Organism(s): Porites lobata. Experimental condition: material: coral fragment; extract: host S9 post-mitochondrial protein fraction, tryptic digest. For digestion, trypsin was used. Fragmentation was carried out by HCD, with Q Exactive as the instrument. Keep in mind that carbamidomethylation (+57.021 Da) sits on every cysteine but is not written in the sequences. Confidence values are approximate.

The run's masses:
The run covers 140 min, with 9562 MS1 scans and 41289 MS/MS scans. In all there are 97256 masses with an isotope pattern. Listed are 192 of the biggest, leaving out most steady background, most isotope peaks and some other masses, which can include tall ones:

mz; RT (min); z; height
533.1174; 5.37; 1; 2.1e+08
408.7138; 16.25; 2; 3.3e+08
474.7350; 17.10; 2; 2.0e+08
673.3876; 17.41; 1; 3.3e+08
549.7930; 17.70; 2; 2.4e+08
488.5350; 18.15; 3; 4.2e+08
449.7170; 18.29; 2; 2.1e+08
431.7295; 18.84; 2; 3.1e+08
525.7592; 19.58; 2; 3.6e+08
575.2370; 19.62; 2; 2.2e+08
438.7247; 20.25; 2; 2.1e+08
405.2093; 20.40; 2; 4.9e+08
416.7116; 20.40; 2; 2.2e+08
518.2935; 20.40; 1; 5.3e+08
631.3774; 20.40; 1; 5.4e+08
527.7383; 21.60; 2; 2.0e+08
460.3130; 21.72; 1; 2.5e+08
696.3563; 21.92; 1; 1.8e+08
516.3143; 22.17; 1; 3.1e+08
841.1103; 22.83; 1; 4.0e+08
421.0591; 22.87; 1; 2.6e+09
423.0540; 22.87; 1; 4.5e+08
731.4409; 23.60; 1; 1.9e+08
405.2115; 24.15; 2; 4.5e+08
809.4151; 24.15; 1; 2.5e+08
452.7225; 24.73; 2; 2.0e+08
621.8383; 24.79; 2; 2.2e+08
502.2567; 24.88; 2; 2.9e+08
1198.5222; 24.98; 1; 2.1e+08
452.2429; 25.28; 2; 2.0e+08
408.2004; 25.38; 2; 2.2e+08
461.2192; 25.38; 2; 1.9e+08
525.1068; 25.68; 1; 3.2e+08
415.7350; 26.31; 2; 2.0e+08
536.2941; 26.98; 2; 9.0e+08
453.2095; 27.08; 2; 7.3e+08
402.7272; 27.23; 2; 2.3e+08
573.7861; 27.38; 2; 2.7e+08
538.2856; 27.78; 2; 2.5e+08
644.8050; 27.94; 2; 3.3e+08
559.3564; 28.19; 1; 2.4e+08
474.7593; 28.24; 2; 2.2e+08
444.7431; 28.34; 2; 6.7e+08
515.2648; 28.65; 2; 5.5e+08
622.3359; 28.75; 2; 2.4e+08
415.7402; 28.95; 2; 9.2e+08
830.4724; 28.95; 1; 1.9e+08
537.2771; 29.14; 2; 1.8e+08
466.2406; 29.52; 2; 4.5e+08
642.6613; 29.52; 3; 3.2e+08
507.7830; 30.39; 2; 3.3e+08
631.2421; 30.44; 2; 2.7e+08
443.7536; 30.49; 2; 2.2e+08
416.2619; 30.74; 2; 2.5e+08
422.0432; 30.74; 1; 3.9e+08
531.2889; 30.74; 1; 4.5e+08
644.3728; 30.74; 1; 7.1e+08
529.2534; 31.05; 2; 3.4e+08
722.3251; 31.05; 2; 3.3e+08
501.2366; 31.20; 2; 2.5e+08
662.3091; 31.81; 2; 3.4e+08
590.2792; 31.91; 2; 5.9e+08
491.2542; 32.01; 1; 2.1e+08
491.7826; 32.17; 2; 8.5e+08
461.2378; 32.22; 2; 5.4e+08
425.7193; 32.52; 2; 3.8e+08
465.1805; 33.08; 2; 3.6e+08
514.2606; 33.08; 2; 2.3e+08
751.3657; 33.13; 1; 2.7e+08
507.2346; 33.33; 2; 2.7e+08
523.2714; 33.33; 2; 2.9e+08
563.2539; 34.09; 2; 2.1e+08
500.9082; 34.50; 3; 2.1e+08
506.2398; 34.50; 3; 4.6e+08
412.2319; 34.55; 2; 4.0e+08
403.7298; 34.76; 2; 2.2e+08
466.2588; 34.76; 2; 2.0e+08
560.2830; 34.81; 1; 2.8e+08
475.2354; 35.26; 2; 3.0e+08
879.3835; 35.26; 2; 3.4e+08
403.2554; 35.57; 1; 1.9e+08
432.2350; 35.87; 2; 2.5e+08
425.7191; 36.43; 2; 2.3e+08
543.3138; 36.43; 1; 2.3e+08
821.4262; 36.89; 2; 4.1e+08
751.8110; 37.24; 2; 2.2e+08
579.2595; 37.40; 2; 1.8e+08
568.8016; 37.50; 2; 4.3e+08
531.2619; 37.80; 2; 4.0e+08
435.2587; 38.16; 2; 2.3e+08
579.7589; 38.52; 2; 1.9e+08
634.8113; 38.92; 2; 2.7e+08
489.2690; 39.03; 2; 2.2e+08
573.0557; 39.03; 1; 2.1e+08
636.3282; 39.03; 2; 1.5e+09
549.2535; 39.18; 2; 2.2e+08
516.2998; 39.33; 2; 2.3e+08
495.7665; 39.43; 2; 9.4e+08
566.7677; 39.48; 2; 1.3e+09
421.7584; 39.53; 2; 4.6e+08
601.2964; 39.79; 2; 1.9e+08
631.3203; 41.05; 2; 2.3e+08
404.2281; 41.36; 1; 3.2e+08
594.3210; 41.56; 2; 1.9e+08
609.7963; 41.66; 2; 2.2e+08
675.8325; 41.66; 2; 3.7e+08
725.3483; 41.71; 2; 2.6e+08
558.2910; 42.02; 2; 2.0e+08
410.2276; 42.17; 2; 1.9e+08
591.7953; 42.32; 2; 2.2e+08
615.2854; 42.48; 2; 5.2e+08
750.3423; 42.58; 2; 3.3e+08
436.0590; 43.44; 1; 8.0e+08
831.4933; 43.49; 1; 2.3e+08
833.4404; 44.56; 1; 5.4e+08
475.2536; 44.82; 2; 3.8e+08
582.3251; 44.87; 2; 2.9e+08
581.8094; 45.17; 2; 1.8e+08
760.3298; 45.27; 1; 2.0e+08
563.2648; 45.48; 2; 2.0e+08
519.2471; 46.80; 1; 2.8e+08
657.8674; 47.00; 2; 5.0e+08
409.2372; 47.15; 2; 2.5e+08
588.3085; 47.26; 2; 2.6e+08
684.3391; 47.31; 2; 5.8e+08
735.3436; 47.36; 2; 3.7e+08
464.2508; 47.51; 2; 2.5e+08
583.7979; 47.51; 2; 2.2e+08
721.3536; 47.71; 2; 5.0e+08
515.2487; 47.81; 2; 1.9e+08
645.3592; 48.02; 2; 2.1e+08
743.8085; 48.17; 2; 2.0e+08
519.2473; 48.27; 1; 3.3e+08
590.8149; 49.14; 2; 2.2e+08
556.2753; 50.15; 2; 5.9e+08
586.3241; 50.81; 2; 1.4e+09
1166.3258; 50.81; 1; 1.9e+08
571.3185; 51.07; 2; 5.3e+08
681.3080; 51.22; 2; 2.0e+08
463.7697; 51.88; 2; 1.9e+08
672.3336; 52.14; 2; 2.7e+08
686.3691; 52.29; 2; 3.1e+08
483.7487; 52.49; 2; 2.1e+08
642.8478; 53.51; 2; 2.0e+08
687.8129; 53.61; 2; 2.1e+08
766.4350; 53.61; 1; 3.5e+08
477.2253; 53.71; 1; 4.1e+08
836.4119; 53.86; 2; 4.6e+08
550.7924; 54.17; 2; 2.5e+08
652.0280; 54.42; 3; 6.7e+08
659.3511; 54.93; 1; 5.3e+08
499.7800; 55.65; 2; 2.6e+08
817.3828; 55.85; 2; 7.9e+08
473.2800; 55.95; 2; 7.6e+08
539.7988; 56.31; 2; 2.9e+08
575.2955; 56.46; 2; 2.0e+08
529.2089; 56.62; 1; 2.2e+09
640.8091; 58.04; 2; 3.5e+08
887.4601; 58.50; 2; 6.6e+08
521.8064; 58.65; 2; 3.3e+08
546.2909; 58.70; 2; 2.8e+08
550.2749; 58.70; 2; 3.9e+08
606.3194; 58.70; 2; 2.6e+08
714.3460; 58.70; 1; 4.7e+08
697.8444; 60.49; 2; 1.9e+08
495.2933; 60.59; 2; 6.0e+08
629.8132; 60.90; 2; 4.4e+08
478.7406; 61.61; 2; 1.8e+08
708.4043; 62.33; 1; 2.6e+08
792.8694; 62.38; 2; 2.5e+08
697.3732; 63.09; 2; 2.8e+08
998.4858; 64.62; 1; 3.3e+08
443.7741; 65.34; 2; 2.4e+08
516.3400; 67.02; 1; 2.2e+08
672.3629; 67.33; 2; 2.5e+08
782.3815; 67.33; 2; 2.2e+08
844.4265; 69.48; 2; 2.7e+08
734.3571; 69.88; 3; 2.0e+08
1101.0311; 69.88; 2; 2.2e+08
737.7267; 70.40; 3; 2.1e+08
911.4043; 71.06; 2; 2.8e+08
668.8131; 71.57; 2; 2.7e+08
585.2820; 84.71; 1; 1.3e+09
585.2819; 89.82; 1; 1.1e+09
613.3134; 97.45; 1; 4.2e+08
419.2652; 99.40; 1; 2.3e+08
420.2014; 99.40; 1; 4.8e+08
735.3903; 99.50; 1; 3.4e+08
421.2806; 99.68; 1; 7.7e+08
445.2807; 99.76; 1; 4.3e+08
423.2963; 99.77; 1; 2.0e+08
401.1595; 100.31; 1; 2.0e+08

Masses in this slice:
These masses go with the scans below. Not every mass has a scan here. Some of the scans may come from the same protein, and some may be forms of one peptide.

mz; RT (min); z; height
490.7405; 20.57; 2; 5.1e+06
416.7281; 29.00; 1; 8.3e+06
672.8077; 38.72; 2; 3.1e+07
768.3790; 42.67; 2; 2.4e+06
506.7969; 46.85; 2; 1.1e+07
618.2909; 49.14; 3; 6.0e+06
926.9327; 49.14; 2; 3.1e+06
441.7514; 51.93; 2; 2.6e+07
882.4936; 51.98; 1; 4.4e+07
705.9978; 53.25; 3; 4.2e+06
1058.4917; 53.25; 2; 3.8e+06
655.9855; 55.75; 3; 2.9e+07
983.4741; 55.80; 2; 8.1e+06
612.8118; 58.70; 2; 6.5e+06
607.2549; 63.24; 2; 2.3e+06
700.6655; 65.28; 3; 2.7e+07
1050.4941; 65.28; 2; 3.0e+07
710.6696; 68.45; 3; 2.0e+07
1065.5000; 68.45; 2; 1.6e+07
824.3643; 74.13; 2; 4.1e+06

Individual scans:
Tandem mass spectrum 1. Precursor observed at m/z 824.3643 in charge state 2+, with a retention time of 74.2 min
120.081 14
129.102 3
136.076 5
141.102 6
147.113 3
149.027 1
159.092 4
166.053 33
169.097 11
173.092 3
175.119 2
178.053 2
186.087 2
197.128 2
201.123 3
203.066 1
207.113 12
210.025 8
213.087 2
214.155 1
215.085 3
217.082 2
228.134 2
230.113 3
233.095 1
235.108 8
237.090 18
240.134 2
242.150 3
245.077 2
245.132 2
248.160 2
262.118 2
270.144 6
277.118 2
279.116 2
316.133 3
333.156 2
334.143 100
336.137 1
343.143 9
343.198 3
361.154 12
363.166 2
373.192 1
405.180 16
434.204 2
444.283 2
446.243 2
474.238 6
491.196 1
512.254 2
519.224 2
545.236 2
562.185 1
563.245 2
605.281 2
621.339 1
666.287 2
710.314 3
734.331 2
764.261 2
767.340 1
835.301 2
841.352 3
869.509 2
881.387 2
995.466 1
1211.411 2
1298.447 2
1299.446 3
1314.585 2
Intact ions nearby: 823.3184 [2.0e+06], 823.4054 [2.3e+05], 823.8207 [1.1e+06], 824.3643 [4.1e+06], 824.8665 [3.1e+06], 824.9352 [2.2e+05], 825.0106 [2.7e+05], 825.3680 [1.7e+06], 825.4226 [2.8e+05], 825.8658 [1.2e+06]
Sequence: MTQIMFETFNAPAM(ox) - 0.99
Peak annotations:
* 334.143 = y3
* 166.053 = y1
* 237.090 = y2
* 405.180 = y4
* 120.081 = immonium F
* 361.154 = b3
* 169.097 = int(AP)
* 343.143 = b3-18
* 141.102 = int(AP-28)
* 270.144 = y3-64
* 474.238 = b4
* 230.113 = int(TQ)
* 215.085 = b2-18
* 242.150 = int(QI)
* 316.133 = y3-18
* 173.092 = y2-64
* 343.198 = int(TQI)
* 240.134 = int(APA)
* 446.243 = a4
* 1314.585 = b11
* 277.118 = int(FE)
* 605.281 = b5
* 245.132 = int(IM)
* 519.224 = y5
* 734.331 = b6-18
* 279.116 = int(MF)
* 363.166 = int(TFN)
* 434.204 = int(TFNA)
* 186.087 = int(NA)
* 881.387 = b7
* 666.287 = y6
* 262.118 = int(FN)
* 333.156 = a3
* 214.155 = int(QI-28)
* 233.095 = b2
* 767.340 = y7
* 373.192 = int(QIM)

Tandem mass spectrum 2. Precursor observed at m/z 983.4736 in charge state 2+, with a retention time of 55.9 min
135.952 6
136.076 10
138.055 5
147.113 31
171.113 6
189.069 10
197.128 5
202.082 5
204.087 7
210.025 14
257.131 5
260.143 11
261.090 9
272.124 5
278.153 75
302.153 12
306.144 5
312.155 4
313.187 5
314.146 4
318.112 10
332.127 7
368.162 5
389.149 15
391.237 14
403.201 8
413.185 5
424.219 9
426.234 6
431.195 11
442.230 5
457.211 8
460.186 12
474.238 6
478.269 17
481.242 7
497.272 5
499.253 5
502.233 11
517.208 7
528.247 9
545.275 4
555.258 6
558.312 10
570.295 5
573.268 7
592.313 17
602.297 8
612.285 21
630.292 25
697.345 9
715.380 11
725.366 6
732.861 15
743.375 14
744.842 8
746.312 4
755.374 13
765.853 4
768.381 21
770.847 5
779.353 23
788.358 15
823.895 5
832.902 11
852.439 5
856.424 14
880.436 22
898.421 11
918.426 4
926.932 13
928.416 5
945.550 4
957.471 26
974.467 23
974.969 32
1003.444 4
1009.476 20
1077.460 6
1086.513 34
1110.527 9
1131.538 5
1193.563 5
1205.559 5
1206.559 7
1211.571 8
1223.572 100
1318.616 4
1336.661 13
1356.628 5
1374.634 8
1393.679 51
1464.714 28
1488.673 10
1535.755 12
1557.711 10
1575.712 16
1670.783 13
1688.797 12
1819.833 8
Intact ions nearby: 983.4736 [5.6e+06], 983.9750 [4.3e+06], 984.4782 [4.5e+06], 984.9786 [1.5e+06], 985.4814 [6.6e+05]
Sequence: LGMEAAGIHETTYNSIMK - 0.99
Peak annotations:
* 1223.572 = y10
* 278.153 = y2
* 1393.679 = y12
* 1086.513 = y9
* 974.969 = p-17^2
* 147.113 = y1
* 1464.714 = y13
* 957.471 = y8
* 630.292 = b7
* 974.467 = p-18^2
* 779.353 = b15-18^2
* 880.436 = b9
* 612.285 = y10^2
* 768.381 = y14^2
* 1009.476 = b10
* 478.269 = y4
* 592.313 = y5
* 1575.712 = b15
* 389.149 = int(GMEA)
* 732.861 = y13^2
* 788.358 = b15^2
* 743.375 = b8
* 856.424 = y7
* 391.237 = y3
* 1336.661 = y11
* 755.374 = y6
* 926.932 = y17^2
* 1670.783 = b16-18
* 1688.797 = b16
* 302.153 = b3
* 1535.755 = y14
* 832.902 = y15^2
* 260.143 = y2-18
* 715.380 = a8
* 898.421 = y16^2
* 502.233 = b5
* 431.195 = b4
* 1488.673 = b14
* 136.076 = immonium Y
* 189.069 = int(GM)
* 1557.711 = b15-18
* 318.112 = int(GME)
* 697.345 = y12^2
* 261.090 = int(ME)
* 1110.527 = b11
* 602.297 = a7
* 1211.571 = b12
* 1819.833 = b17
* 744.842 = b14^2
* 1374.634 = b13
* 403.201 = a4
* 573.268 = b6
* 332.127 = int(MEA)
* 481.242 = int(IHET)
* 1206.559 = y10-18 M+1
* 725.366 = b8-18
* 474.238 = a5
* 555.258 = b6-18
* 171.113 = b2
* 1193.563 = b12-18
* 202.082 = int(NS)
* 1205.559 = y10-18
* 313.187 = int(AAGI)
* 1356.628 = b13-18
* 852.439 = a9
* 823.895 = y15-18^2
* 272.124 = int(EAA)
* 413.185 = b4-18
* 545.275 = a6
* 918.426 = y17-17^2

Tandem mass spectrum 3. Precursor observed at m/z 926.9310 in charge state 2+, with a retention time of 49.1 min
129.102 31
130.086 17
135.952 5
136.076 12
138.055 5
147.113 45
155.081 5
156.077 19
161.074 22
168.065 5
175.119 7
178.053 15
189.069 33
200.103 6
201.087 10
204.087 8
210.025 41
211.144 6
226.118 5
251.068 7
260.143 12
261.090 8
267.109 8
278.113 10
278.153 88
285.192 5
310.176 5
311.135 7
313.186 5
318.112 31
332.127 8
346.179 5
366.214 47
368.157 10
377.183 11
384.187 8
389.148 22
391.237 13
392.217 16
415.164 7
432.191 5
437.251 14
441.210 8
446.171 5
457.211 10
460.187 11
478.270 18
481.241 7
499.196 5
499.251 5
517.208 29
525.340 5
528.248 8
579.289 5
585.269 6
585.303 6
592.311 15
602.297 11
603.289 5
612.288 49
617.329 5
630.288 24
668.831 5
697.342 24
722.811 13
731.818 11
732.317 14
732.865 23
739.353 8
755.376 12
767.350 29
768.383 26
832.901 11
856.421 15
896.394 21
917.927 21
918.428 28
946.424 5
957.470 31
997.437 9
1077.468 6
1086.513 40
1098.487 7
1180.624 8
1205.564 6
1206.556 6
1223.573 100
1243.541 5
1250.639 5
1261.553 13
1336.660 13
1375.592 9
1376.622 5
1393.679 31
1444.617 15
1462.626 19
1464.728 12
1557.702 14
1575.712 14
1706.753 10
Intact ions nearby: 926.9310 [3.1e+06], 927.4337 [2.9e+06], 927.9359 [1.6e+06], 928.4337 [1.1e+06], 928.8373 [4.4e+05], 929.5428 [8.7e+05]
Against scan 2, the neutral mass is about 113.09 Da lighter. The peaks in common include that scan's y10^2, y11, y12, y12^2, y13, y13^2, y14^2 and y15^2. Shifted by that mass: scan 2's b3 to 189.069 (b2 here), b4 to 318.112 (b3 here), b5 to 389.148 (b4 here), b6 to 460.187 (b5 here), b7 to 517.208 (b6 here).
Sequence: GMEAAGIHETTYNSIMK - 0.99
Peak annotations:
* 1223.573 = y10
* 278.153 = y2
* 612.288 = y10^2
* 147.113 = y1
* 1086.513 = y9
* 189.069 = b2
* 957.470 = y8
* 1393.679 = y12
* 318.112 = b3
* 129.102 = y1-18
* 517.208 = b6
* 767.350 = b8
* 918.428 = p-18^2 M+1
* 768.383 = y14^2
* 630.288 = b7
* 697.342 = y12^2
* 732.865 = y13^2
* 161.074 = a2
* 389.148 = b4
* 896.394 = b9
* 917.927 = p-18^2
* 1462.626 = b14
* 478.270 = y4
* 130.086 = y1-17
* 856.421 = y7
* 592.311 = y5
* 1444.617 = b14-18
* 732.317 = b14^2 M+1
* 1557.702 = b15-18
* 1575.712 = b15
* 1261.553 = b12
* 722.811 = b14-18^2
* 391.237 = y3
* 1336.660 = y11
* 260.143 = y2-18
* 755.376 = y6
* 136.076 = immonium Y
* 1464.728 = y13
* 832.901 = y15^2
* 602.297 = a7
* 731.818 = b14^2
* 460.187 = b5
* 1706.753 = b16
* 201.087 = int(EA)
* 278.113 = int(YN)
* 368.157 = int(HET)
* 1375.592 = b13
* 997.437 = b10
* 261.090 = int(ME)
* 267.109 = int(HE)
* 739.353 = a8
* 332.127 = int(MEA)
* 481.241 = int(IHET)
* 1098.487 = b11
* 1206.556 = y10-17
* 200.103 = int(AAG)
* 1205.564 = y10-18
* 603.289 = y10-18^2
* 432.191 = a5
* 313.186 = int(AAGI)
* 499.196 = b6-18
* 668.831 = y11^2
* 1243.541 = b12-18

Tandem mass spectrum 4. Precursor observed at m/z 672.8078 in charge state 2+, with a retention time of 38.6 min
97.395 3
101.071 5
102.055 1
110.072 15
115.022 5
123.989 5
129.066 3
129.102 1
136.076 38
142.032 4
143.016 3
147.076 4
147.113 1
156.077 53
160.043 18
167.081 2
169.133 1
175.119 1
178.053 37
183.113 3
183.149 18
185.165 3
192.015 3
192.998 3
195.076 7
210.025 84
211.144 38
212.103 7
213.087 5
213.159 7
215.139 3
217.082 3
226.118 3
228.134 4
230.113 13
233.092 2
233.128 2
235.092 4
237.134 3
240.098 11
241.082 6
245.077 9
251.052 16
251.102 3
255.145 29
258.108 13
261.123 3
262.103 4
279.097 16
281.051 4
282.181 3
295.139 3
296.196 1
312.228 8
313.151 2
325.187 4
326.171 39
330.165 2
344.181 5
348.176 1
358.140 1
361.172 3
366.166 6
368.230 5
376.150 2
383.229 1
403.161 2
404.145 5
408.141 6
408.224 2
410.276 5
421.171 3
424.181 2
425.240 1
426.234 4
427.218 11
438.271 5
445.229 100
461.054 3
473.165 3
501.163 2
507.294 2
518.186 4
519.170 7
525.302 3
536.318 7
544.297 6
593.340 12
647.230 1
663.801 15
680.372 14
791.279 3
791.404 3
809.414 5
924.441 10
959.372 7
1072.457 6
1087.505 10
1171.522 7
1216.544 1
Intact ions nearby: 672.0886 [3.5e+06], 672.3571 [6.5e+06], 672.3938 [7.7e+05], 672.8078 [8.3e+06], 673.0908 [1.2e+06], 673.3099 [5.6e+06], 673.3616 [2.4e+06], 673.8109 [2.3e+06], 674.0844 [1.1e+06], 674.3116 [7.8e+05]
Sequence: QEYDESGPAIVH - 0.99
Peak annotations:
* 156.077 = y1
* 136.076 = immonium Y
* 255.145 = y2
* 110.072 = immonium H
* 663.801 = p-18^2
* 680.372 = y7
* 258.108 = b2
* 230.113 = a2
* 593.340 = y6
* 240.098 = b2-18
* 924.441 = y9
* 1087.505 = y10
* 519.170 = b4-17
* 1171.522 = b11-18
* 536.318 = y5
* 959.372 = b9-18
* 1072.457 = b10-18
* 241.082 = b2-17
* 408.141 = int(EYD)
* 368.230 = y3
* 101.071 = a1
* 404.145 = b3-17
* 809.414 = y8
* 518.186 = b4-18
* 282.181 = int(PAI)
* 791.404 = y8-18
* 421.171 = b3
* 237.134 = y2-18
* 791.279 = b7-18
* 226.118 = int(GPA)
* 403.161 = b3-18
* 313.151 = int(SGPA)
* 102.055 = immonium E
* 1216.544 = y11
* 647.230 = b5-18

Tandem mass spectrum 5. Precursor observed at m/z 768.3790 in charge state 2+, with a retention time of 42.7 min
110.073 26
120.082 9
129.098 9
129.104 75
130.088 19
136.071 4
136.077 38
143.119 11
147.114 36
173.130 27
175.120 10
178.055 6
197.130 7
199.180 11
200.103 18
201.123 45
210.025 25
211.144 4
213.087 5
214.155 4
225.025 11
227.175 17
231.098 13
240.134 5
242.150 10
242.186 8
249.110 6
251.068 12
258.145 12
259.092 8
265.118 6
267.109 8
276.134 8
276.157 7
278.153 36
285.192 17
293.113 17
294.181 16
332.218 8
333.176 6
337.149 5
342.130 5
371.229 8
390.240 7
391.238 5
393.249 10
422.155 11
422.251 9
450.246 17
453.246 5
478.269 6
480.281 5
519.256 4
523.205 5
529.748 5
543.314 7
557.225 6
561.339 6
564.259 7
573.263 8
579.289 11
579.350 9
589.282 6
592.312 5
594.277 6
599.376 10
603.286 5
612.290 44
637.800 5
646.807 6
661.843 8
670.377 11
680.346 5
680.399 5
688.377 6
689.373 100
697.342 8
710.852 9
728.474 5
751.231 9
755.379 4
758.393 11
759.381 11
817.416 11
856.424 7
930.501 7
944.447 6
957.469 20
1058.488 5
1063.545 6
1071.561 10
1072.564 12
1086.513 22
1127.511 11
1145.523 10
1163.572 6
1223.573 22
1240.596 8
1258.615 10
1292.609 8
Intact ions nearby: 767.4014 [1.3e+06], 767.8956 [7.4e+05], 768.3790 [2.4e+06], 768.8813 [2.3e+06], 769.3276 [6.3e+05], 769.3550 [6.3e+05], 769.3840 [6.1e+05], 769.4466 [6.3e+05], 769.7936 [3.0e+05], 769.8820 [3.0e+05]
Compared with scan 3, this peptide measures about 317.10 Da lighter. The peaks in common include scan 3's y5, y6, y7, y8, y9, y10, y10^2 and y12^2. Moved by the same mass: that scan's b6 to 200.103 (b3 here), b8 to 450.246 (b5 here), b9 to 579.289 (b6 here), b12 to 944.447 (b9 here), b13 to 1058.488 (b10 here).
Sequence: AAGIHETTYNSIMK - 0.99
Peak annotations:
* 129.104 = y1-18
* 612.290 = y10^2
* 136.077 = immonium Y
* 278.153 = y2
* 147.114 = y1
* 110.073 = immonium H
* 1223.573 = y10
* 1086.513 = y9
* 957.469 = y8
* 130.088 = y1-17
* 200.103 = b3
* 450.246 = b5
* 579.289 = b6
* 1127.511 = b11-18
* 759.381 = p-18^2
* 1145.523 = b11
* 242.150 = int(AGI)
* 1258.615 = b12
* 422.251 = a5
* 573.263 = b11^2
* 697.342 = y12^2
* 1240.596 = b12-18
* 856.424 = y7
* 564.259 = b11-18^2
* 478.269 = y4
* 944.447 = b9
* 603.286 = y10-18^2
* 391.238 = y3
* 529.748 = b10^2
* 1058.488 = b10
* 592.312 = y5
* 755.379 = y6

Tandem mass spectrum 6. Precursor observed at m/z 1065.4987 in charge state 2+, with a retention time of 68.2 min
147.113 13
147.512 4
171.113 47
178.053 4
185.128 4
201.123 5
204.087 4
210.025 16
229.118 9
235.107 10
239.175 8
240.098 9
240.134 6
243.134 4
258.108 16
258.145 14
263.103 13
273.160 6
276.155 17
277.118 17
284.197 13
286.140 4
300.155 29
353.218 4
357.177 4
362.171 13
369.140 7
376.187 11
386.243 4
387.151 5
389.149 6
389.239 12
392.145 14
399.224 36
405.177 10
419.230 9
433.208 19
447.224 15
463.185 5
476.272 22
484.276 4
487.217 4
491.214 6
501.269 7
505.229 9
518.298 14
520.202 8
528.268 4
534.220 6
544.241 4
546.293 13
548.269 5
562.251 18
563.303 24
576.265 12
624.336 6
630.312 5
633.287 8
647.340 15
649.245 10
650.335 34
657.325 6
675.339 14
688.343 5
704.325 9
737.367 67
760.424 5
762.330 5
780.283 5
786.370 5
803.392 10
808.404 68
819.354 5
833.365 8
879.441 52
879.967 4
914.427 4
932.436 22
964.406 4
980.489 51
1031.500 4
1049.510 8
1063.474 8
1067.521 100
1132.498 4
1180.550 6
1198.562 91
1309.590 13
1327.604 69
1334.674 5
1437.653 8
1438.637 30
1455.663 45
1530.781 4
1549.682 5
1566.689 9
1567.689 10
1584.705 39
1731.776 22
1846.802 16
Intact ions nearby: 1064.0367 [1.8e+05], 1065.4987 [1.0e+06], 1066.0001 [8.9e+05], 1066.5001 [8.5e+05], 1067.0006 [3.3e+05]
Sequence: VALDFEQEMSTAASSSSLEK - 0.99
Peak annotations:
* 1067.521 = y11
* 1198.562 = y12
* 1327.604 = y13
* 808.404 = y8
* 737.367 = y7
* 879.441 = y9
* 980.489 = y10
* 171.113 = b2
* 1455.663 = y14
* 1584.705 = y15
* 399.224 = b4
* 650.335 = y6
* 1438.637 = y14-17
* 300.155 = int(ALD)
* 563.303 = y5
* 476.272 = y4
* 932.436 = b8
* 1731.776 = y16
* 276.155 = y2
* 277.118 = int(FE)
* 1846.802 = y17
* 258.108 = int(EQ)
* 647.340 = a6
* 447.224 = int(ALDF)
* 518.298 = a5
* 675.339 = b6
* 392.145 = int(DFE)
* 258.145 = y2-18
* 284.197 = b3
* 263.103 = int(DF)
* 1309.590 = y13-18
* 546.293 = b5
* 147.113 = y1
* 389.239 = y3
* 376.187 = int(LDF)
* 803.392 = b7
* 1567.689 = b15
* 235.107 = int(DF-28)
* 405.177 = int(FEQ)
* 1566.689 = y15-18
* 229.118 = int(LD)
* 505.229 = int(LDFE)
* 240.098 = int(EQ-18)
* 520.202 = int(DFEQ)
* 1063.474 = b9
* 1049.510 = y11-18
* 1437.653 = y14-18
* 369.140 = int(EQE-18)
* 534.220 = int(FEQE)
* 657.325 = b6-18
* 389.149 = int(QEM)
* 1180.550 = y12-18
* 201.123 = int(SL)
* 1549.682 = b15-18
* 786.370 = b7-17
* 387.151 = int(EQE)
* 1132.498 = b10-18
* 243.134 = int(LE)
* 185.128 = int(AL)
* 914.427 = b8-18

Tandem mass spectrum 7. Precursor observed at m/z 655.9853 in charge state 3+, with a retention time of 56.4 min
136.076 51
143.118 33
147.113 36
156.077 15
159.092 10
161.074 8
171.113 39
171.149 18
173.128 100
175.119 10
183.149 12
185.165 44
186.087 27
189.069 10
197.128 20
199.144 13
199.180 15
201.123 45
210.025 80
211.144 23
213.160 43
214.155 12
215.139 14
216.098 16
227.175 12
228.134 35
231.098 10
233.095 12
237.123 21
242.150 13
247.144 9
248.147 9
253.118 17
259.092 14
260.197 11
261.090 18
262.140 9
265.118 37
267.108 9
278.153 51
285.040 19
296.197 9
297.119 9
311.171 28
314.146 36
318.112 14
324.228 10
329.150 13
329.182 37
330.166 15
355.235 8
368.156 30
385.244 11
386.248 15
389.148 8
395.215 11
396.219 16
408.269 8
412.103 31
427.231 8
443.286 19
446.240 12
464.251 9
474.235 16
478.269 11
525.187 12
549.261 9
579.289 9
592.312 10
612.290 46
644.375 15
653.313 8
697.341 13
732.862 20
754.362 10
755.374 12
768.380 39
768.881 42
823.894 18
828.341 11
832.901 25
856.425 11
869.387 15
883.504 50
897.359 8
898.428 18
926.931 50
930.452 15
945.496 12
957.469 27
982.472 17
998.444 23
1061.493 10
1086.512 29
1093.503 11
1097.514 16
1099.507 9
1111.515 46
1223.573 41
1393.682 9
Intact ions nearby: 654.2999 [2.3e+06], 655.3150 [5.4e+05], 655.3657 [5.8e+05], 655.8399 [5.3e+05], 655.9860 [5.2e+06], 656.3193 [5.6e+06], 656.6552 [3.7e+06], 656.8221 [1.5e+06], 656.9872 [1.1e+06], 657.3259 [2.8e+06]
Same neutral mass as scan 2, at another charge. Shared peaks include that scan's y10^2, y12, y12^2, y13^2, y14^2, y15^2, y16^2 and y17^2.
Sequence: LGMEAAGIHETTYNSIMK - 0.99
Peak annotations:
* 136.076 = immonium Y
* 278.153 = y2
* 926.931 = y17^2
* 612.290 = y10^2
* 768.881 = y14^2 M+1
* 1223.573 = y10
* 768.380 = y14^2
* 171.113 = b2
* 147.113 = y1
* 143.118 = a2
* 368.156 = int(HET)
* 1086.512 = y9
* 957.469 = y8
* 832.901 = y15^2
* 732.862 = y13^2
* 898.428 = y16^2
* 823.894 = y15-18^2
* 318.112 = int(GME)
* 242.150 = int(AGI)
* 697.341 = y12^2
* 755.374 = y6
* 856.425 = y7
* 478.269 = y4
* 592.312 = y5
* 1393.682 = y12
* 389.148 = int(GMEA)

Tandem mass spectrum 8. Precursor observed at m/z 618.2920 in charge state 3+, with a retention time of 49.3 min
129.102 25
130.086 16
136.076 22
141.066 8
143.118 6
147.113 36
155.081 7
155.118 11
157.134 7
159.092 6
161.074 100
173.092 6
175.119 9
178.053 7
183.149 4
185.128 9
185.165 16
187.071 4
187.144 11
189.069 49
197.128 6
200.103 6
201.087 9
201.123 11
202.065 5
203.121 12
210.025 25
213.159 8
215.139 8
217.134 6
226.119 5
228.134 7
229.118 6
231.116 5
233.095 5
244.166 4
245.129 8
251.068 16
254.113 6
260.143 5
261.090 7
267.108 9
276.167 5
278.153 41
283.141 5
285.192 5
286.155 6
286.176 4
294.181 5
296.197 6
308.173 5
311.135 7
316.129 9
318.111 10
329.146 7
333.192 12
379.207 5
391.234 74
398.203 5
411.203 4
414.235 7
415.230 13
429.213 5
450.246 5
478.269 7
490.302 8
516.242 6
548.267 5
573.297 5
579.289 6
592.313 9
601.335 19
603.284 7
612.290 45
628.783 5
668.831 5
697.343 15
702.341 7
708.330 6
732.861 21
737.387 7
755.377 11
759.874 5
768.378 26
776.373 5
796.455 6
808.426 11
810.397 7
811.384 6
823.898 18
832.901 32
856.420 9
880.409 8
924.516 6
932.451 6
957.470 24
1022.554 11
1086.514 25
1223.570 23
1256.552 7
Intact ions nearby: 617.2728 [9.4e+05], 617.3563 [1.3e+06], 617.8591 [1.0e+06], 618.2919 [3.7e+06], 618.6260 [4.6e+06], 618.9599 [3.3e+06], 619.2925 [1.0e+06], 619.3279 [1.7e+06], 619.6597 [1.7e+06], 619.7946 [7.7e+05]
The same neutral mass as scan 3, at another charge and at about the same time. The peaks in common include scan 3's y9, y10, y10^2, y11^2, y12^2, y13^2, y14^2 and y15^2.
Sequence: GMEAAGIHETTYNSIMK - 0.99
Peak annotations:
* 161.074 = a2
* 391.234 = y3
* 189.069 = b2
* 612.290 = y10^2
* 278.153 = y2
* 147.113 = y1
* 832.901 = y15^2
* 768.378 = y14^2
* 129.102 = y1-18
* 1086.514 = y9
* 957.470 = y8
* 1223.570 = y10
* 136.076 = immonium Y
* 732.861 = y13^2
* 823.898 = y15-18^2
* 130.086 = y1-17
* 697.343 = y12^2
* 201.123 = int(SI)
* 755.377 = y6
* 318.111 = b3
* 856.420 = y7
* 592.313 = y5
* 267.108 = int(HE)
* 201.087 = int(EA)
* 603.284 = y10-18^2
* 478.269 = y4
* 261.090 = int(ME)
* 329.146 = int(EAAG)
* 173.092 = int(EA-28)
* 200.103 = int(AAG)
* 668.831 = y11^2
* 260.143 = y2-18
* 379.207 = int(AGIH)
* 233.095 = int(ME-28)
* 308.173 = int(GIH)

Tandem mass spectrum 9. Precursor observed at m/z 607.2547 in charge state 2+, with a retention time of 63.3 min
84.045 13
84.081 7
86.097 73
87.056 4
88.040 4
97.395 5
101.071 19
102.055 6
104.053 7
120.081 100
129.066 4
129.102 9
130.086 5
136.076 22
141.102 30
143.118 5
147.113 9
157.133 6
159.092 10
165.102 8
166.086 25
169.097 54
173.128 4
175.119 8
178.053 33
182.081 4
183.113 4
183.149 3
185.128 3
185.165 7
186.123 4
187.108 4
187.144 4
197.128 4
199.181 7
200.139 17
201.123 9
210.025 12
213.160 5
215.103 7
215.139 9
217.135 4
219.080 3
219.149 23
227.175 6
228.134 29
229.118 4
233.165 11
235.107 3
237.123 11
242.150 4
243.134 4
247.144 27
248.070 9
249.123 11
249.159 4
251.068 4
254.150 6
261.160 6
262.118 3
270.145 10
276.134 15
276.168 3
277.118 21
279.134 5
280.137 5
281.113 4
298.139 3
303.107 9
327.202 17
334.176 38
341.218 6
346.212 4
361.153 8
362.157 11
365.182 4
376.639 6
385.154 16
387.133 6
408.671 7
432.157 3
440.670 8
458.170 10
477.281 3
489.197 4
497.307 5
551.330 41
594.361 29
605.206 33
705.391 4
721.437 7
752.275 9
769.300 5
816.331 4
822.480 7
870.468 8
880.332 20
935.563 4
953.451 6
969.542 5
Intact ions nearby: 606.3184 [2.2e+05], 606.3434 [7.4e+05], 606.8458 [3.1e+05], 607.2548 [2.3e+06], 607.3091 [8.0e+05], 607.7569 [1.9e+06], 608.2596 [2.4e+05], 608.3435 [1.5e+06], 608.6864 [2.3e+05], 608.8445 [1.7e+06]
Sequence: CPEAM(ox)FQPAF - 0.99
Peak annotations:
* 120.081 = immonium F
* 334.176 = y3
* 605.206 = b5
* 166.086 = y1
* 880.332 = b7
* 101.071 = immonium Q
* 84.045 = immonium E-18
* 237.123 = y2
* 458.170 = b4
* 752.275 = b6
* 104.053 = immonium M
* 387.133 = b3
* 102.055 = immonium E
* 816.331 = b7-64
* 298.139 = int(PEA)

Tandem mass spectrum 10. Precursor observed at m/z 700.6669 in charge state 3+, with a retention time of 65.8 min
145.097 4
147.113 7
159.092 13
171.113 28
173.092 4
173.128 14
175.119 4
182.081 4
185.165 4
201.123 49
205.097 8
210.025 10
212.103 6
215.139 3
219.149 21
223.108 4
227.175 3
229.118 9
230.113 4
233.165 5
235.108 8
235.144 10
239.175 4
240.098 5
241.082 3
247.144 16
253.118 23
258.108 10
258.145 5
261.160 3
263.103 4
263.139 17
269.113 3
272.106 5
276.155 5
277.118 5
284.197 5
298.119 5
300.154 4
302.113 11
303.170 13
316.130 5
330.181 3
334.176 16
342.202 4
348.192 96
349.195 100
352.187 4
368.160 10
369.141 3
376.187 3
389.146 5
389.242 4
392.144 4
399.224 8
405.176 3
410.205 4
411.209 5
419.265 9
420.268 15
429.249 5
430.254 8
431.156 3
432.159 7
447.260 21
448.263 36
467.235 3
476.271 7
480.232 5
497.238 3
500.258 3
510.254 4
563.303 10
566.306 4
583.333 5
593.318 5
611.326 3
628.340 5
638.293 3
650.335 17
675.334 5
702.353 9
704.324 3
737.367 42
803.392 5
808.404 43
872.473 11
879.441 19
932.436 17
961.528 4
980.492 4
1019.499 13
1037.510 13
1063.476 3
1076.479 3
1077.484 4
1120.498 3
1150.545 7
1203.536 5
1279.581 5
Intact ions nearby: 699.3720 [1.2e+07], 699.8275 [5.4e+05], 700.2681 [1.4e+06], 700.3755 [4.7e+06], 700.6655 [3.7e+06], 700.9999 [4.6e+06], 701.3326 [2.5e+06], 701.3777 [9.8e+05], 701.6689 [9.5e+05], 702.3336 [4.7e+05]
Sequence: VALDFEQEMGTAASSSSLEK - 0.99
Peak annotations:
* 808.404 = y8
* 737.367 = y7
* 171.113 = b2
* 879.441 = y9
* 932.436 = b8
* 650.335 = y6
* 1019.499 = y11-18
* 1037.510 = y11
* 563.303 = y5
* 399.224 = b4
* 1150.545 = y12-18
* 476.271 = y4
* 147.113 = y1
* 212.103 = int(GTA-18)
* 803.392 = b7
* 276.155 = y2
* 1279.581 = y13-18
* 258.145 = y2-18
* 284.197 = b3
* 389.146 = int(QEM)
* 675.334 = b6
* 1203.536 = b11-18
* 300.154 = int(ALD)
* 392.144 = int(DFE)
* 980.492 = y10
* 230.113 = int(GTA)
* 389.242 = y3
* 510.254 = y11-18^2
* 1063.476 = b9
* 704.324 = y14-18^2
* 405.176 = int(FEQ)
* 1120.498 = b10
* 376.187 = int(LDF)

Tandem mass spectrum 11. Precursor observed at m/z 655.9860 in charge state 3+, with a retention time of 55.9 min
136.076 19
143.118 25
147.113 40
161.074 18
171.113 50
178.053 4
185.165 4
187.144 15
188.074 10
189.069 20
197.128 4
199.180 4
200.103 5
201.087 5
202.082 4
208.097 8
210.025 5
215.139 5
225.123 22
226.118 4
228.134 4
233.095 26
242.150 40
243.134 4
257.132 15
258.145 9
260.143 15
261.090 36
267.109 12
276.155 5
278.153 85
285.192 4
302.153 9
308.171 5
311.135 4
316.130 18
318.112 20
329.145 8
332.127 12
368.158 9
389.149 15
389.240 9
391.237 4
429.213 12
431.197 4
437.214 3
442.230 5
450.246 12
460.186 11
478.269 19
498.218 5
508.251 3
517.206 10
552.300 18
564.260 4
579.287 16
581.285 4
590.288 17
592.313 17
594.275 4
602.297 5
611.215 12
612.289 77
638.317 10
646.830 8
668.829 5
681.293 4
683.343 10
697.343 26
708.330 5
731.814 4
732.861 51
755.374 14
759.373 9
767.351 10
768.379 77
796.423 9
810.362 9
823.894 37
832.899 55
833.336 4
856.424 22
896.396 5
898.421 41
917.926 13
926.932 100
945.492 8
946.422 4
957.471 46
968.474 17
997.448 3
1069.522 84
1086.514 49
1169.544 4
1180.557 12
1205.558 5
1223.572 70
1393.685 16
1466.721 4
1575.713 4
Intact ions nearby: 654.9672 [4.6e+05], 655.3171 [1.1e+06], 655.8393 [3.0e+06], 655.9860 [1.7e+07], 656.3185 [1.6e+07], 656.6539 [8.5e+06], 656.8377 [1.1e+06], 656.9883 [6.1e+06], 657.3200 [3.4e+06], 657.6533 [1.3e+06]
Same precursor as scan 7. The peaks in common include that scan's y10^2, y12, y12^2, y13^2, y14^2, y15^2, y16^2 and y17^2.
Sequence: LGMEAAGIHETTYNSIMK - 0.99
Peak annotations:
* 926.932 = y17^2
* 278.153 = y2
* 612.289 = y10^2
* 768.379 = y14^2
* 1223.572 = y10
* 832.899 = y15^2
* 732.861 = y13^2
* 171.113 = b2
* 1086.514 = y9
* 957.471 = y8
* 898.421 = y16^2
* 147.113 = y1
* 242.150 = int(AGI)
* 823.894 = y15-18^2
* 261.090 = int(ME)
* 233.095 = int(ME-28)
* 697.343 = y12^2
* 143.118 = a2
* 856.424 = y7
* 318.112 = int(GME)
* 189.069 = int(GM)
* 478.269 = y4
* 136.076 = immonium Y
* 161.074 = int(GM-28)
* 592.313 = y5
* 1393.685 = y12
* 389.149 = int(GMEA)
* 260.143 = y2-18
* 755.374 = y6
* 917.926 = y17-18^2
* 267.109 = int(HE)
* 332.127 = int(MEA)
* 302.153 = b3
* 759.373 = y14-18^2
* 368.158 = int(HET)
* 329.145 = int(EAAG)
* 200.103 = int(AAG)
* 668.829 = y11^2
* 308.171 = int(GIH)
* 1205.558 = y10-18
* 201.087 = int(EA)
* 391.237 = y3
* 1575.713 = b15
* 202.082 = int(NS)
* 431.197 = b4
* 437.214 = int(GIHE)

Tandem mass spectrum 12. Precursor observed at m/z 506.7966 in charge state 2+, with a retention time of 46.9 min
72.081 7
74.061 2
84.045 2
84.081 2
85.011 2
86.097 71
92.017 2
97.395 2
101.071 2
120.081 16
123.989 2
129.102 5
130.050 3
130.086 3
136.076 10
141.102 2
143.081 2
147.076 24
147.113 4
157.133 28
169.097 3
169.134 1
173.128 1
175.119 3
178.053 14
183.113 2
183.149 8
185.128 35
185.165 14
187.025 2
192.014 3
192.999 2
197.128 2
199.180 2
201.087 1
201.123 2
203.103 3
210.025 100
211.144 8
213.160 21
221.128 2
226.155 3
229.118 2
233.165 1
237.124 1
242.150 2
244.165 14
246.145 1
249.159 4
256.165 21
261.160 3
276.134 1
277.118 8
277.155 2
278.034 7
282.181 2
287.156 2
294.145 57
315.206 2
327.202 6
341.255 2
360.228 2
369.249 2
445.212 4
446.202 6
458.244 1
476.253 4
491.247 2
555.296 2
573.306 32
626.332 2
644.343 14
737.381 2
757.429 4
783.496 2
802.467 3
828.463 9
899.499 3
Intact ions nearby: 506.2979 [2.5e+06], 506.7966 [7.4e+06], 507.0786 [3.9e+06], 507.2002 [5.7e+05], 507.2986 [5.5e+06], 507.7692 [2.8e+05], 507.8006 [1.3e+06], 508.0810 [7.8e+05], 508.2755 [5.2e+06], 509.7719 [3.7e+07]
Sequence: IAALAPPTMK - 0.99
Peak annotations:
* 86.097 = immonium L/I
* 185.128 = b2
* 573.306 = y5
* 157.133 = a2
* 256.165 = b3
* 644.343 = y6
* 828.463 = y8
* 327.202 = int(AALA)
* 129.102 = y1-18
* 147.113 = y1
* 476.253 = y4
* 757.429 = y7
* 130.086 = y1-17
* 899.499 = y9
* 84.081 = immonium K-17
* 369.249 = b4
* 555.296 = y5-18
* 282.181 = int(LAP)
* 626.332 = y6-18
* 341.255 = a4
* 287.156 = y5^2
* 74.061 = immonium T
* 458.244 = y4-18

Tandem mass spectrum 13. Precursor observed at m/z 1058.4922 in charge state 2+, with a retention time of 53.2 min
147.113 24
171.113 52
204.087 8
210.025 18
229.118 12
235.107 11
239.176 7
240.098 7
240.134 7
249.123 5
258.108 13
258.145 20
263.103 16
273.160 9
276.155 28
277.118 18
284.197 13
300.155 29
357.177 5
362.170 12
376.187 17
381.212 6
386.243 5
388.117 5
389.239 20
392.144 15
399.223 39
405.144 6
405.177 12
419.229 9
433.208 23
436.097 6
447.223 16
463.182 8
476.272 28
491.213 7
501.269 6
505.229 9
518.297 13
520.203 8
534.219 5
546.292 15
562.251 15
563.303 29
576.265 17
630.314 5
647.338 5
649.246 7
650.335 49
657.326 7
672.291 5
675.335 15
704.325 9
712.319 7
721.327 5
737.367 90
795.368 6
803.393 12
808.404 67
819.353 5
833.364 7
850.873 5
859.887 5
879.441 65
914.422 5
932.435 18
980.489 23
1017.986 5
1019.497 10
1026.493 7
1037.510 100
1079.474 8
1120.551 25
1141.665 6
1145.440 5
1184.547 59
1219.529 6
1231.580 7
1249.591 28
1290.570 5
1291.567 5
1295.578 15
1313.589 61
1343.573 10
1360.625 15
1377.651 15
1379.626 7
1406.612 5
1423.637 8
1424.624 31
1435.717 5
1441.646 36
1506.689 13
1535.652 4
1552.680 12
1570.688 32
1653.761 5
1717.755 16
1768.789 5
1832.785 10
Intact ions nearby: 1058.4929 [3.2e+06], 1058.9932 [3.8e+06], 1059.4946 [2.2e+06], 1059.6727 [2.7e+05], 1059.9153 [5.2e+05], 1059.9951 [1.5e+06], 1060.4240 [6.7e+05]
Compared with scan 10, this peptide measures about 15.99 Da heavier. The peaks in common include scan 10's y4, y5, y6, y7, y8, y9, y10 and y11. Shifted by that mass: that scan's b9 to 1079.474.
Sequence: VALDFEQEM(ox)GTAASSSSLEK - 0.99
Peak annotations:
* 1037.510 = y11
* 737.367 = y7
* 808.404 = y8
* 879.441 = y9
* 1313.589 = y13
* 1184.547 = y12
* 171.113 = b2
* 650.335 = y6
* 399.223 = b4
* 1441.646 = y14
* 1570.688 = y15
* 1424.624 = y14-17
* 563.303 = y5
* 300.155 = int(ALD)
* 276.155 = y2
* 1249.591 = y13-64
* 476.272 = y4
* 1120.551 = y12-64
* 147.113 = y1
* 980.489 = y10
* 389.239 = y3
* 258.145 = y2-18
* 277.118 = int(FE)
* 932.435 = b8
* 376.187 = int(LDF)
* 447.223 = int(ALDF)
* 1717.755 = y16
* 263.103 = int(DF)
* 546.292 = b5
* 392.144 = int(DFE)
* 1377.651 = y14-64
* 675.335 = b6
* 1295.578 = y13-18
* 518.297 = a5
* 258.108 = int(EQ)
* 1506.689 = y15-64
* 284.197 = b3
* 803.393 = b7
* 229.118 = int(LD)
* 1552.680 = y15-18
* 405.177 = int(FEQ)
* 235.107 = int(DF-28)
* 1832.785 = y17
* 1019.497 = y11-18
* 505.229 = int(LDFE)
* 1079.474 = b9
* 520.203 = int(DFEQ)
* 1423.637 = y14-18
* 712.319 = y14-18^2
* 240.098 = int(EQ-18)
* 657.326 = b6-18
* 1379.626 = b13
* 1026.493 = p-64^2
* 1219.529 = b11-18
* 405.144 = int(QEM(ox))
* 381.212 = b4-18
* 1653.761 = y16-64
* 850.873 = y16-17^2
* 721.327 = y14^2
* 534.219 = int(FEQE)
* 1768.789 = y17-64
* 249.123 = int(FE-28)
* 1291.567 = b12-18 M+1
* 1290.570 = b12-18
* 647.338 = a6
* 914.422 = b8-18

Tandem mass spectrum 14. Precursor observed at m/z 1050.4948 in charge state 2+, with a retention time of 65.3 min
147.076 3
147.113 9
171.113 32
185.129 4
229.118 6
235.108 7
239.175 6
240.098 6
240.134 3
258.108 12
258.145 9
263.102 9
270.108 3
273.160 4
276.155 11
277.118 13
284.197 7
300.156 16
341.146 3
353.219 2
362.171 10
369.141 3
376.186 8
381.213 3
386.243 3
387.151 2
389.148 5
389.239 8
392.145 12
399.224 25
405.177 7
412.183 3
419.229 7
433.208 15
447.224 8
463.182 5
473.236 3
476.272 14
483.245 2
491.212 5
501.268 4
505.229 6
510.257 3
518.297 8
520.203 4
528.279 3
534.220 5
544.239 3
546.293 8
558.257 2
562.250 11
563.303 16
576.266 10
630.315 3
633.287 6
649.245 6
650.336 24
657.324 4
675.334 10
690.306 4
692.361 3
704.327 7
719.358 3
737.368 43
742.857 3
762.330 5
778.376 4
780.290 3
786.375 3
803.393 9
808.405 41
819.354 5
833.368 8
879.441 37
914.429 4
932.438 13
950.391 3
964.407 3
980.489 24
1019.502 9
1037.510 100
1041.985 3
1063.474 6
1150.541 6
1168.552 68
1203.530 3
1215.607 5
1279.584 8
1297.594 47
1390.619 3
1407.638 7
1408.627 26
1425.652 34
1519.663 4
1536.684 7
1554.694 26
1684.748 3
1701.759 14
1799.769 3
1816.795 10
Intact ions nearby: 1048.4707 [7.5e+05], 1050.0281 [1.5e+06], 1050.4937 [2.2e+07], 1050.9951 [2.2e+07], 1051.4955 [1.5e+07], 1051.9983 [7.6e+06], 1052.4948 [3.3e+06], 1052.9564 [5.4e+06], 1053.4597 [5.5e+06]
The same neutral mass as scan 10, in a different charge state and at about the same time. Recurring here: that scan's y4, y5, y6, y7, y8, y9, y10 and y11.
Sequence: VALDFEQEMGTAASSSSLEK - 0.99
Peak annotations:
* 1037.510 = y11
* 1168.552 = y12
* 1297.594 = y13
* 737.368 = y7
* 808.405 = y8
* 879.441 = y9
* 1425.652 = y14
* 171.113 = b2
* 1554.694 = y15
* 1408.627 = y14-17
* 399.224 = b4
* 980.489 = y10
* 650.336 = y6
* 300.156 = int(ALD)
* 563.303 = y5
* 1701.759 = y16
* 476.272 = y4
* 277.118 = int(FE)
* 932.438 = b8
* 258.108 = int(EQ)
* 392.145 = int(DFE)
* 276.155 = y2
* 675.334 = b6
* 1816.795 = y17
* 576.266 = y12-17^2
* 258.145 = y2-18
* 263.102 = int(DF)
* 1019.502 = y11-18
* 147.113 = y1
* 803.393 = b7
* 1279.584 = y13-18
* 447.224 = int(ALDF)
* 376.186 = int(LDF)
* 389.239 = y3
* 546.293 = b5
* 518.297 = a5
* 405.177 = int(FEQ)
* 235.108 = int(DF-28)
* 284.197 = b3
* 704.327 = y14-18^2
* 1407.638 = y14-18
* 1536.684 = y15-18
* 1063.474 = b9
* 229.118 = int(LD)
* 1150.541 = y12-18
* 505.229 = int(LDFE)
* 240.098 = int(EQ-18)
* 389.148 = int(QEM)
* 534.220 = int(FEQE)
* 520.203 = int(DFEQ)
* 1519.663 = b15-18
* 914.429 = b8-18
* 185.129 = int(AL)
* 657.324 = b6-18
* 510.257 = y11-18^2
* 381.213 = b4-18
* 1203.530 = b11-18
* 719.358 = y7-18
* 1799.769 = y17-17
* 369.141 = int(EQE-18)
* 1684.748 = y16-17
* 528.279 = b5-18
* 1041.985 = p-17^2
* 387.151 = int(EQE)

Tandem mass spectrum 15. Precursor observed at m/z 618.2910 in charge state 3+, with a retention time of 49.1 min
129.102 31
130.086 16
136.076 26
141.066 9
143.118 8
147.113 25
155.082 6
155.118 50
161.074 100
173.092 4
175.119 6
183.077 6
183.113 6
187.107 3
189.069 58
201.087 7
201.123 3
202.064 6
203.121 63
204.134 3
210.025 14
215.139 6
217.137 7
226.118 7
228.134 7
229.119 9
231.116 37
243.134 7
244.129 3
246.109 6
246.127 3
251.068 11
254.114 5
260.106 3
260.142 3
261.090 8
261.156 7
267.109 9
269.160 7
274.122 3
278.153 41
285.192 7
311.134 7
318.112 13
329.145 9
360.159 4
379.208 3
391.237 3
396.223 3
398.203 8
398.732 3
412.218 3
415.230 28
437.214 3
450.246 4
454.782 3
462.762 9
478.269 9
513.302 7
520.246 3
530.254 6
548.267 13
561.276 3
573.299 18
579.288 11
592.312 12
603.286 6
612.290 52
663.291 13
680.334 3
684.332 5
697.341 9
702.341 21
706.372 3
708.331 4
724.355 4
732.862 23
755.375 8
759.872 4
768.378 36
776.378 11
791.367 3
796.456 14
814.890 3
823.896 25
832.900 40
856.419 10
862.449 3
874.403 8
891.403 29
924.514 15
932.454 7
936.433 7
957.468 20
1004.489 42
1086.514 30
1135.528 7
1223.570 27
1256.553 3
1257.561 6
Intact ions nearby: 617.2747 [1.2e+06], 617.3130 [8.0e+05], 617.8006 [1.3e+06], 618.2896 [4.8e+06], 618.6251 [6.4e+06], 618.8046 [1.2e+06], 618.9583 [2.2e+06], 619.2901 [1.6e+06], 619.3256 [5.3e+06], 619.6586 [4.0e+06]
The same precursor as scan 8 and at about the same time. Shared peaks include that scan's y8, y9, y10, y10^2, y12^2, y13^2, y14^2 and y15^2.
Sequence: GMEAAGIHETTYNSIMK - 0.99
Peak annotations:
* 161.074 = a2
* 189.069 = b2
* 612.290 = y10^2
* 278.153 = y2
* 832.900 = y15^2
* 768.378 = y14^2
* 129.102 = y1-18
* 1086.514 = y9
* 1223.570 = y10
* 136.076 = immonium Y
* 147.113 = y1
* 823.896 = y15-18^2
* 732.862 = y13^2
* 957.468 = y8
* 130.086 = y1-17
* 318.112 = b3
* 592.312 = y5
* 856.419 = y7
* 267.109 = int(HE)
* 478.269 = y4
* 697.341 = y12^2
* 329.145 = int(EAAG)
* 261.090 = int(ME)
* 755.375 = y6
* 201.087 = int(EA)
* 603.286 = y10-18^2
* 183.077 = int(EA-18)
* 183.113 = int(SI-18)
* 759.872 = y14-17^2
* 173.092 = int(EA-28)
* 724.355 = y13-17^2
* 391.237 = y3
* 201.123 = int(SI)
* 437.214 = int(GIHE)
* 379.208 = int(AGIH)
* 260.142 = y2-18

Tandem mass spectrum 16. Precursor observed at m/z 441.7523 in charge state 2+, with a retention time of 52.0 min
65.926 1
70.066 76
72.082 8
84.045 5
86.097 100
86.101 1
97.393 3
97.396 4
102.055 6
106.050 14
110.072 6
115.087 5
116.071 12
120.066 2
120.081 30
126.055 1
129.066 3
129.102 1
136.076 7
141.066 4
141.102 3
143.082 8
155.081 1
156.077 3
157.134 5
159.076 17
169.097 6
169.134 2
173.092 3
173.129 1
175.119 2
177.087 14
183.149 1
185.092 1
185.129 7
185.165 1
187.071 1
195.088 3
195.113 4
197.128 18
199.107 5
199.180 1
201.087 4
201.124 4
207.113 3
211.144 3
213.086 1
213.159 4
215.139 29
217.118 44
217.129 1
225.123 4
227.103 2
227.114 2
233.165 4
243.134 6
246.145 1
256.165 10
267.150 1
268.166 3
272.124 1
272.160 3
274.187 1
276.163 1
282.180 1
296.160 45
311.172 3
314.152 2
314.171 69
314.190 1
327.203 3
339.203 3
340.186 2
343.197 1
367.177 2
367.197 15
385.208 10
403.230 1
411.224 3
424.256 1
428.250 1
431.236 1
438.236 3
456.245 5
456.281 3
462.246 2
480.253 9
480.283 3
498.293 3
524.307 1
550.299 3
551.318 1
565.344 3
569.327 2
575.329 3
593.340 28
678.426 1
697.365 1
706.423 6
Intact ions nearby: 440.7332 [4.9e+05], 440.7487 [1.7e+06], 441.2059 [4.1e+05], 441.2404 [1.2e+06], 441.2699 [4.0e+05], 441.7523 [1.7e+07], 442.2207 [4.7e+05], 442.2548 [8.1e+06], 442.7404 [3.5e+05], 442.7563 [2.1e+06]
Sequence: EIAALAPPT - 0.99
Peak annotations:
* 86.097 = immonium L/I
* 70.066 = immonium P
* 314.171 = b3
* 296.160 = b3-18
* 217.118 = y2
* 215.139 = a2
* 367.197 = b4-18
* 385.208 = b4
* 256.165 = int(IAA)
* 143.082 = int(AA)
* 185.129 = int(IA)
* 169.097 = int(AP)
* 243.134 = b2
* 102.055 = a1
* 84.045 = immonium E-18
* 115.087 = int(AA-28)
* 199.107 = y2-18
* 157.134 = int(IA-28)
* 225.123 = b2-18
* 195.113 = int(PP)
* 498.293 = b5
* 141.102 = int(AP-28)
* 480.283 = b5-18
* 327.203 = int(AALA)
* 569.327 = b6
* 120.066 = y1
* 551.318 = b6-18
* 282.180 = int(LAP)

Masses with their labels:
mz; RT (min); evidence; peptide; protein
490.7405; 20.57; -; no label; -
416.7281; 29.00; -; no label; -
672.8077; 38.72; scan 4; QEYDESGPAIVH; a variant or close relative of Actin (A0ABN8MVY4)
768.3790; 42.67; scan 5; AAGIHETTYNSIMK; a variant or close relative of Actin (A0ABN8MVY4)
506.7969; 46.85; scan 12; IAALAPPTMK; a variant or close relative of Actin (A0ABN8MVY4)
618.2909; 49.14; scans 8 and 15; GMEAAGIHETTYNSIMK; a variant or close relative of Actin (A0ABN8MVY4)
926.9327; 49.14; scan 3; GMEAAGIHETTYNSIMK; a variant or close relative of Actin (A0ABN8MVY4)
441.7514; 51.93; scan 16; EIAALAPPT; a variant or close relative of Actin (A0ABN8MVY4)
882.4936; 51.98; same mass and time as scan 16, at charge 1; EIAALAPPT; a variant or close relative of Actin (A0ABN8MVY4)
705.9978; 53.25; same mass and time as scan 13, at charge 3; VALDFEQEM(ox)GTAASSSSLEK; a variant or close relative of Actin (A0ABN8MVY4)
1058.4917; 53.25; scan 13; VALDFEQEM(ox)GTAASSSSLEK; a variant or close relative of Actin (A0ABN8MVY4)
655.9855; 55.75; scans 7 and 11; LGMEAAGIHETTYNSIMK; a variant or close relative of Actin (A0ABN8MVY4)
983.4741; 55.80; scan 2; LGMEAAGIHETTYNSIMK; a variant or close relative of Actin (A0ABN8MVY4)
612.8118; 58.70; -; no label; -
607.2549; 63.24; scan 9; CPEAM(ox)FQPAF; a variant or close relative of Actin (A0ABN8MVY4)
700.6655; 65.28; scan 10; VALDFEQEMGTAASSSSLEK; a variant or close relative of Actin (A0ABN8MVY4)
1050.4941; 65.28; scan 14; VALDFEQEMGTAASSSSLEK; a variant or close relative of Actin (A0ABN8MVY4)
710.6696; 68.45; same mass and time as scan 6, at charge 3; VALDFEQEMSTAASSSSLEK; a variant or close relative of Actin (A0ABN8MVY4)
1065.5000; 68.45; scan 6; VALDFEQEMSTAASSSSLEK; a variant or close relative of Actin (A0ABN8MVY4)
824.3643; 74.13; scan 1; MTQIMFETFNAPAM(ox); a variant or close relative of Actin (A0ABN8MVY4)

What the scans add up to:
- Scans 1, 2, 3, 4, 5, 6, 7, 8, 9, 10, 11, 12, 13, 14, 15 and 16: 10 peptides of Actin (PLOB_00035837, A0ABN8MVY4) or of its close relatives.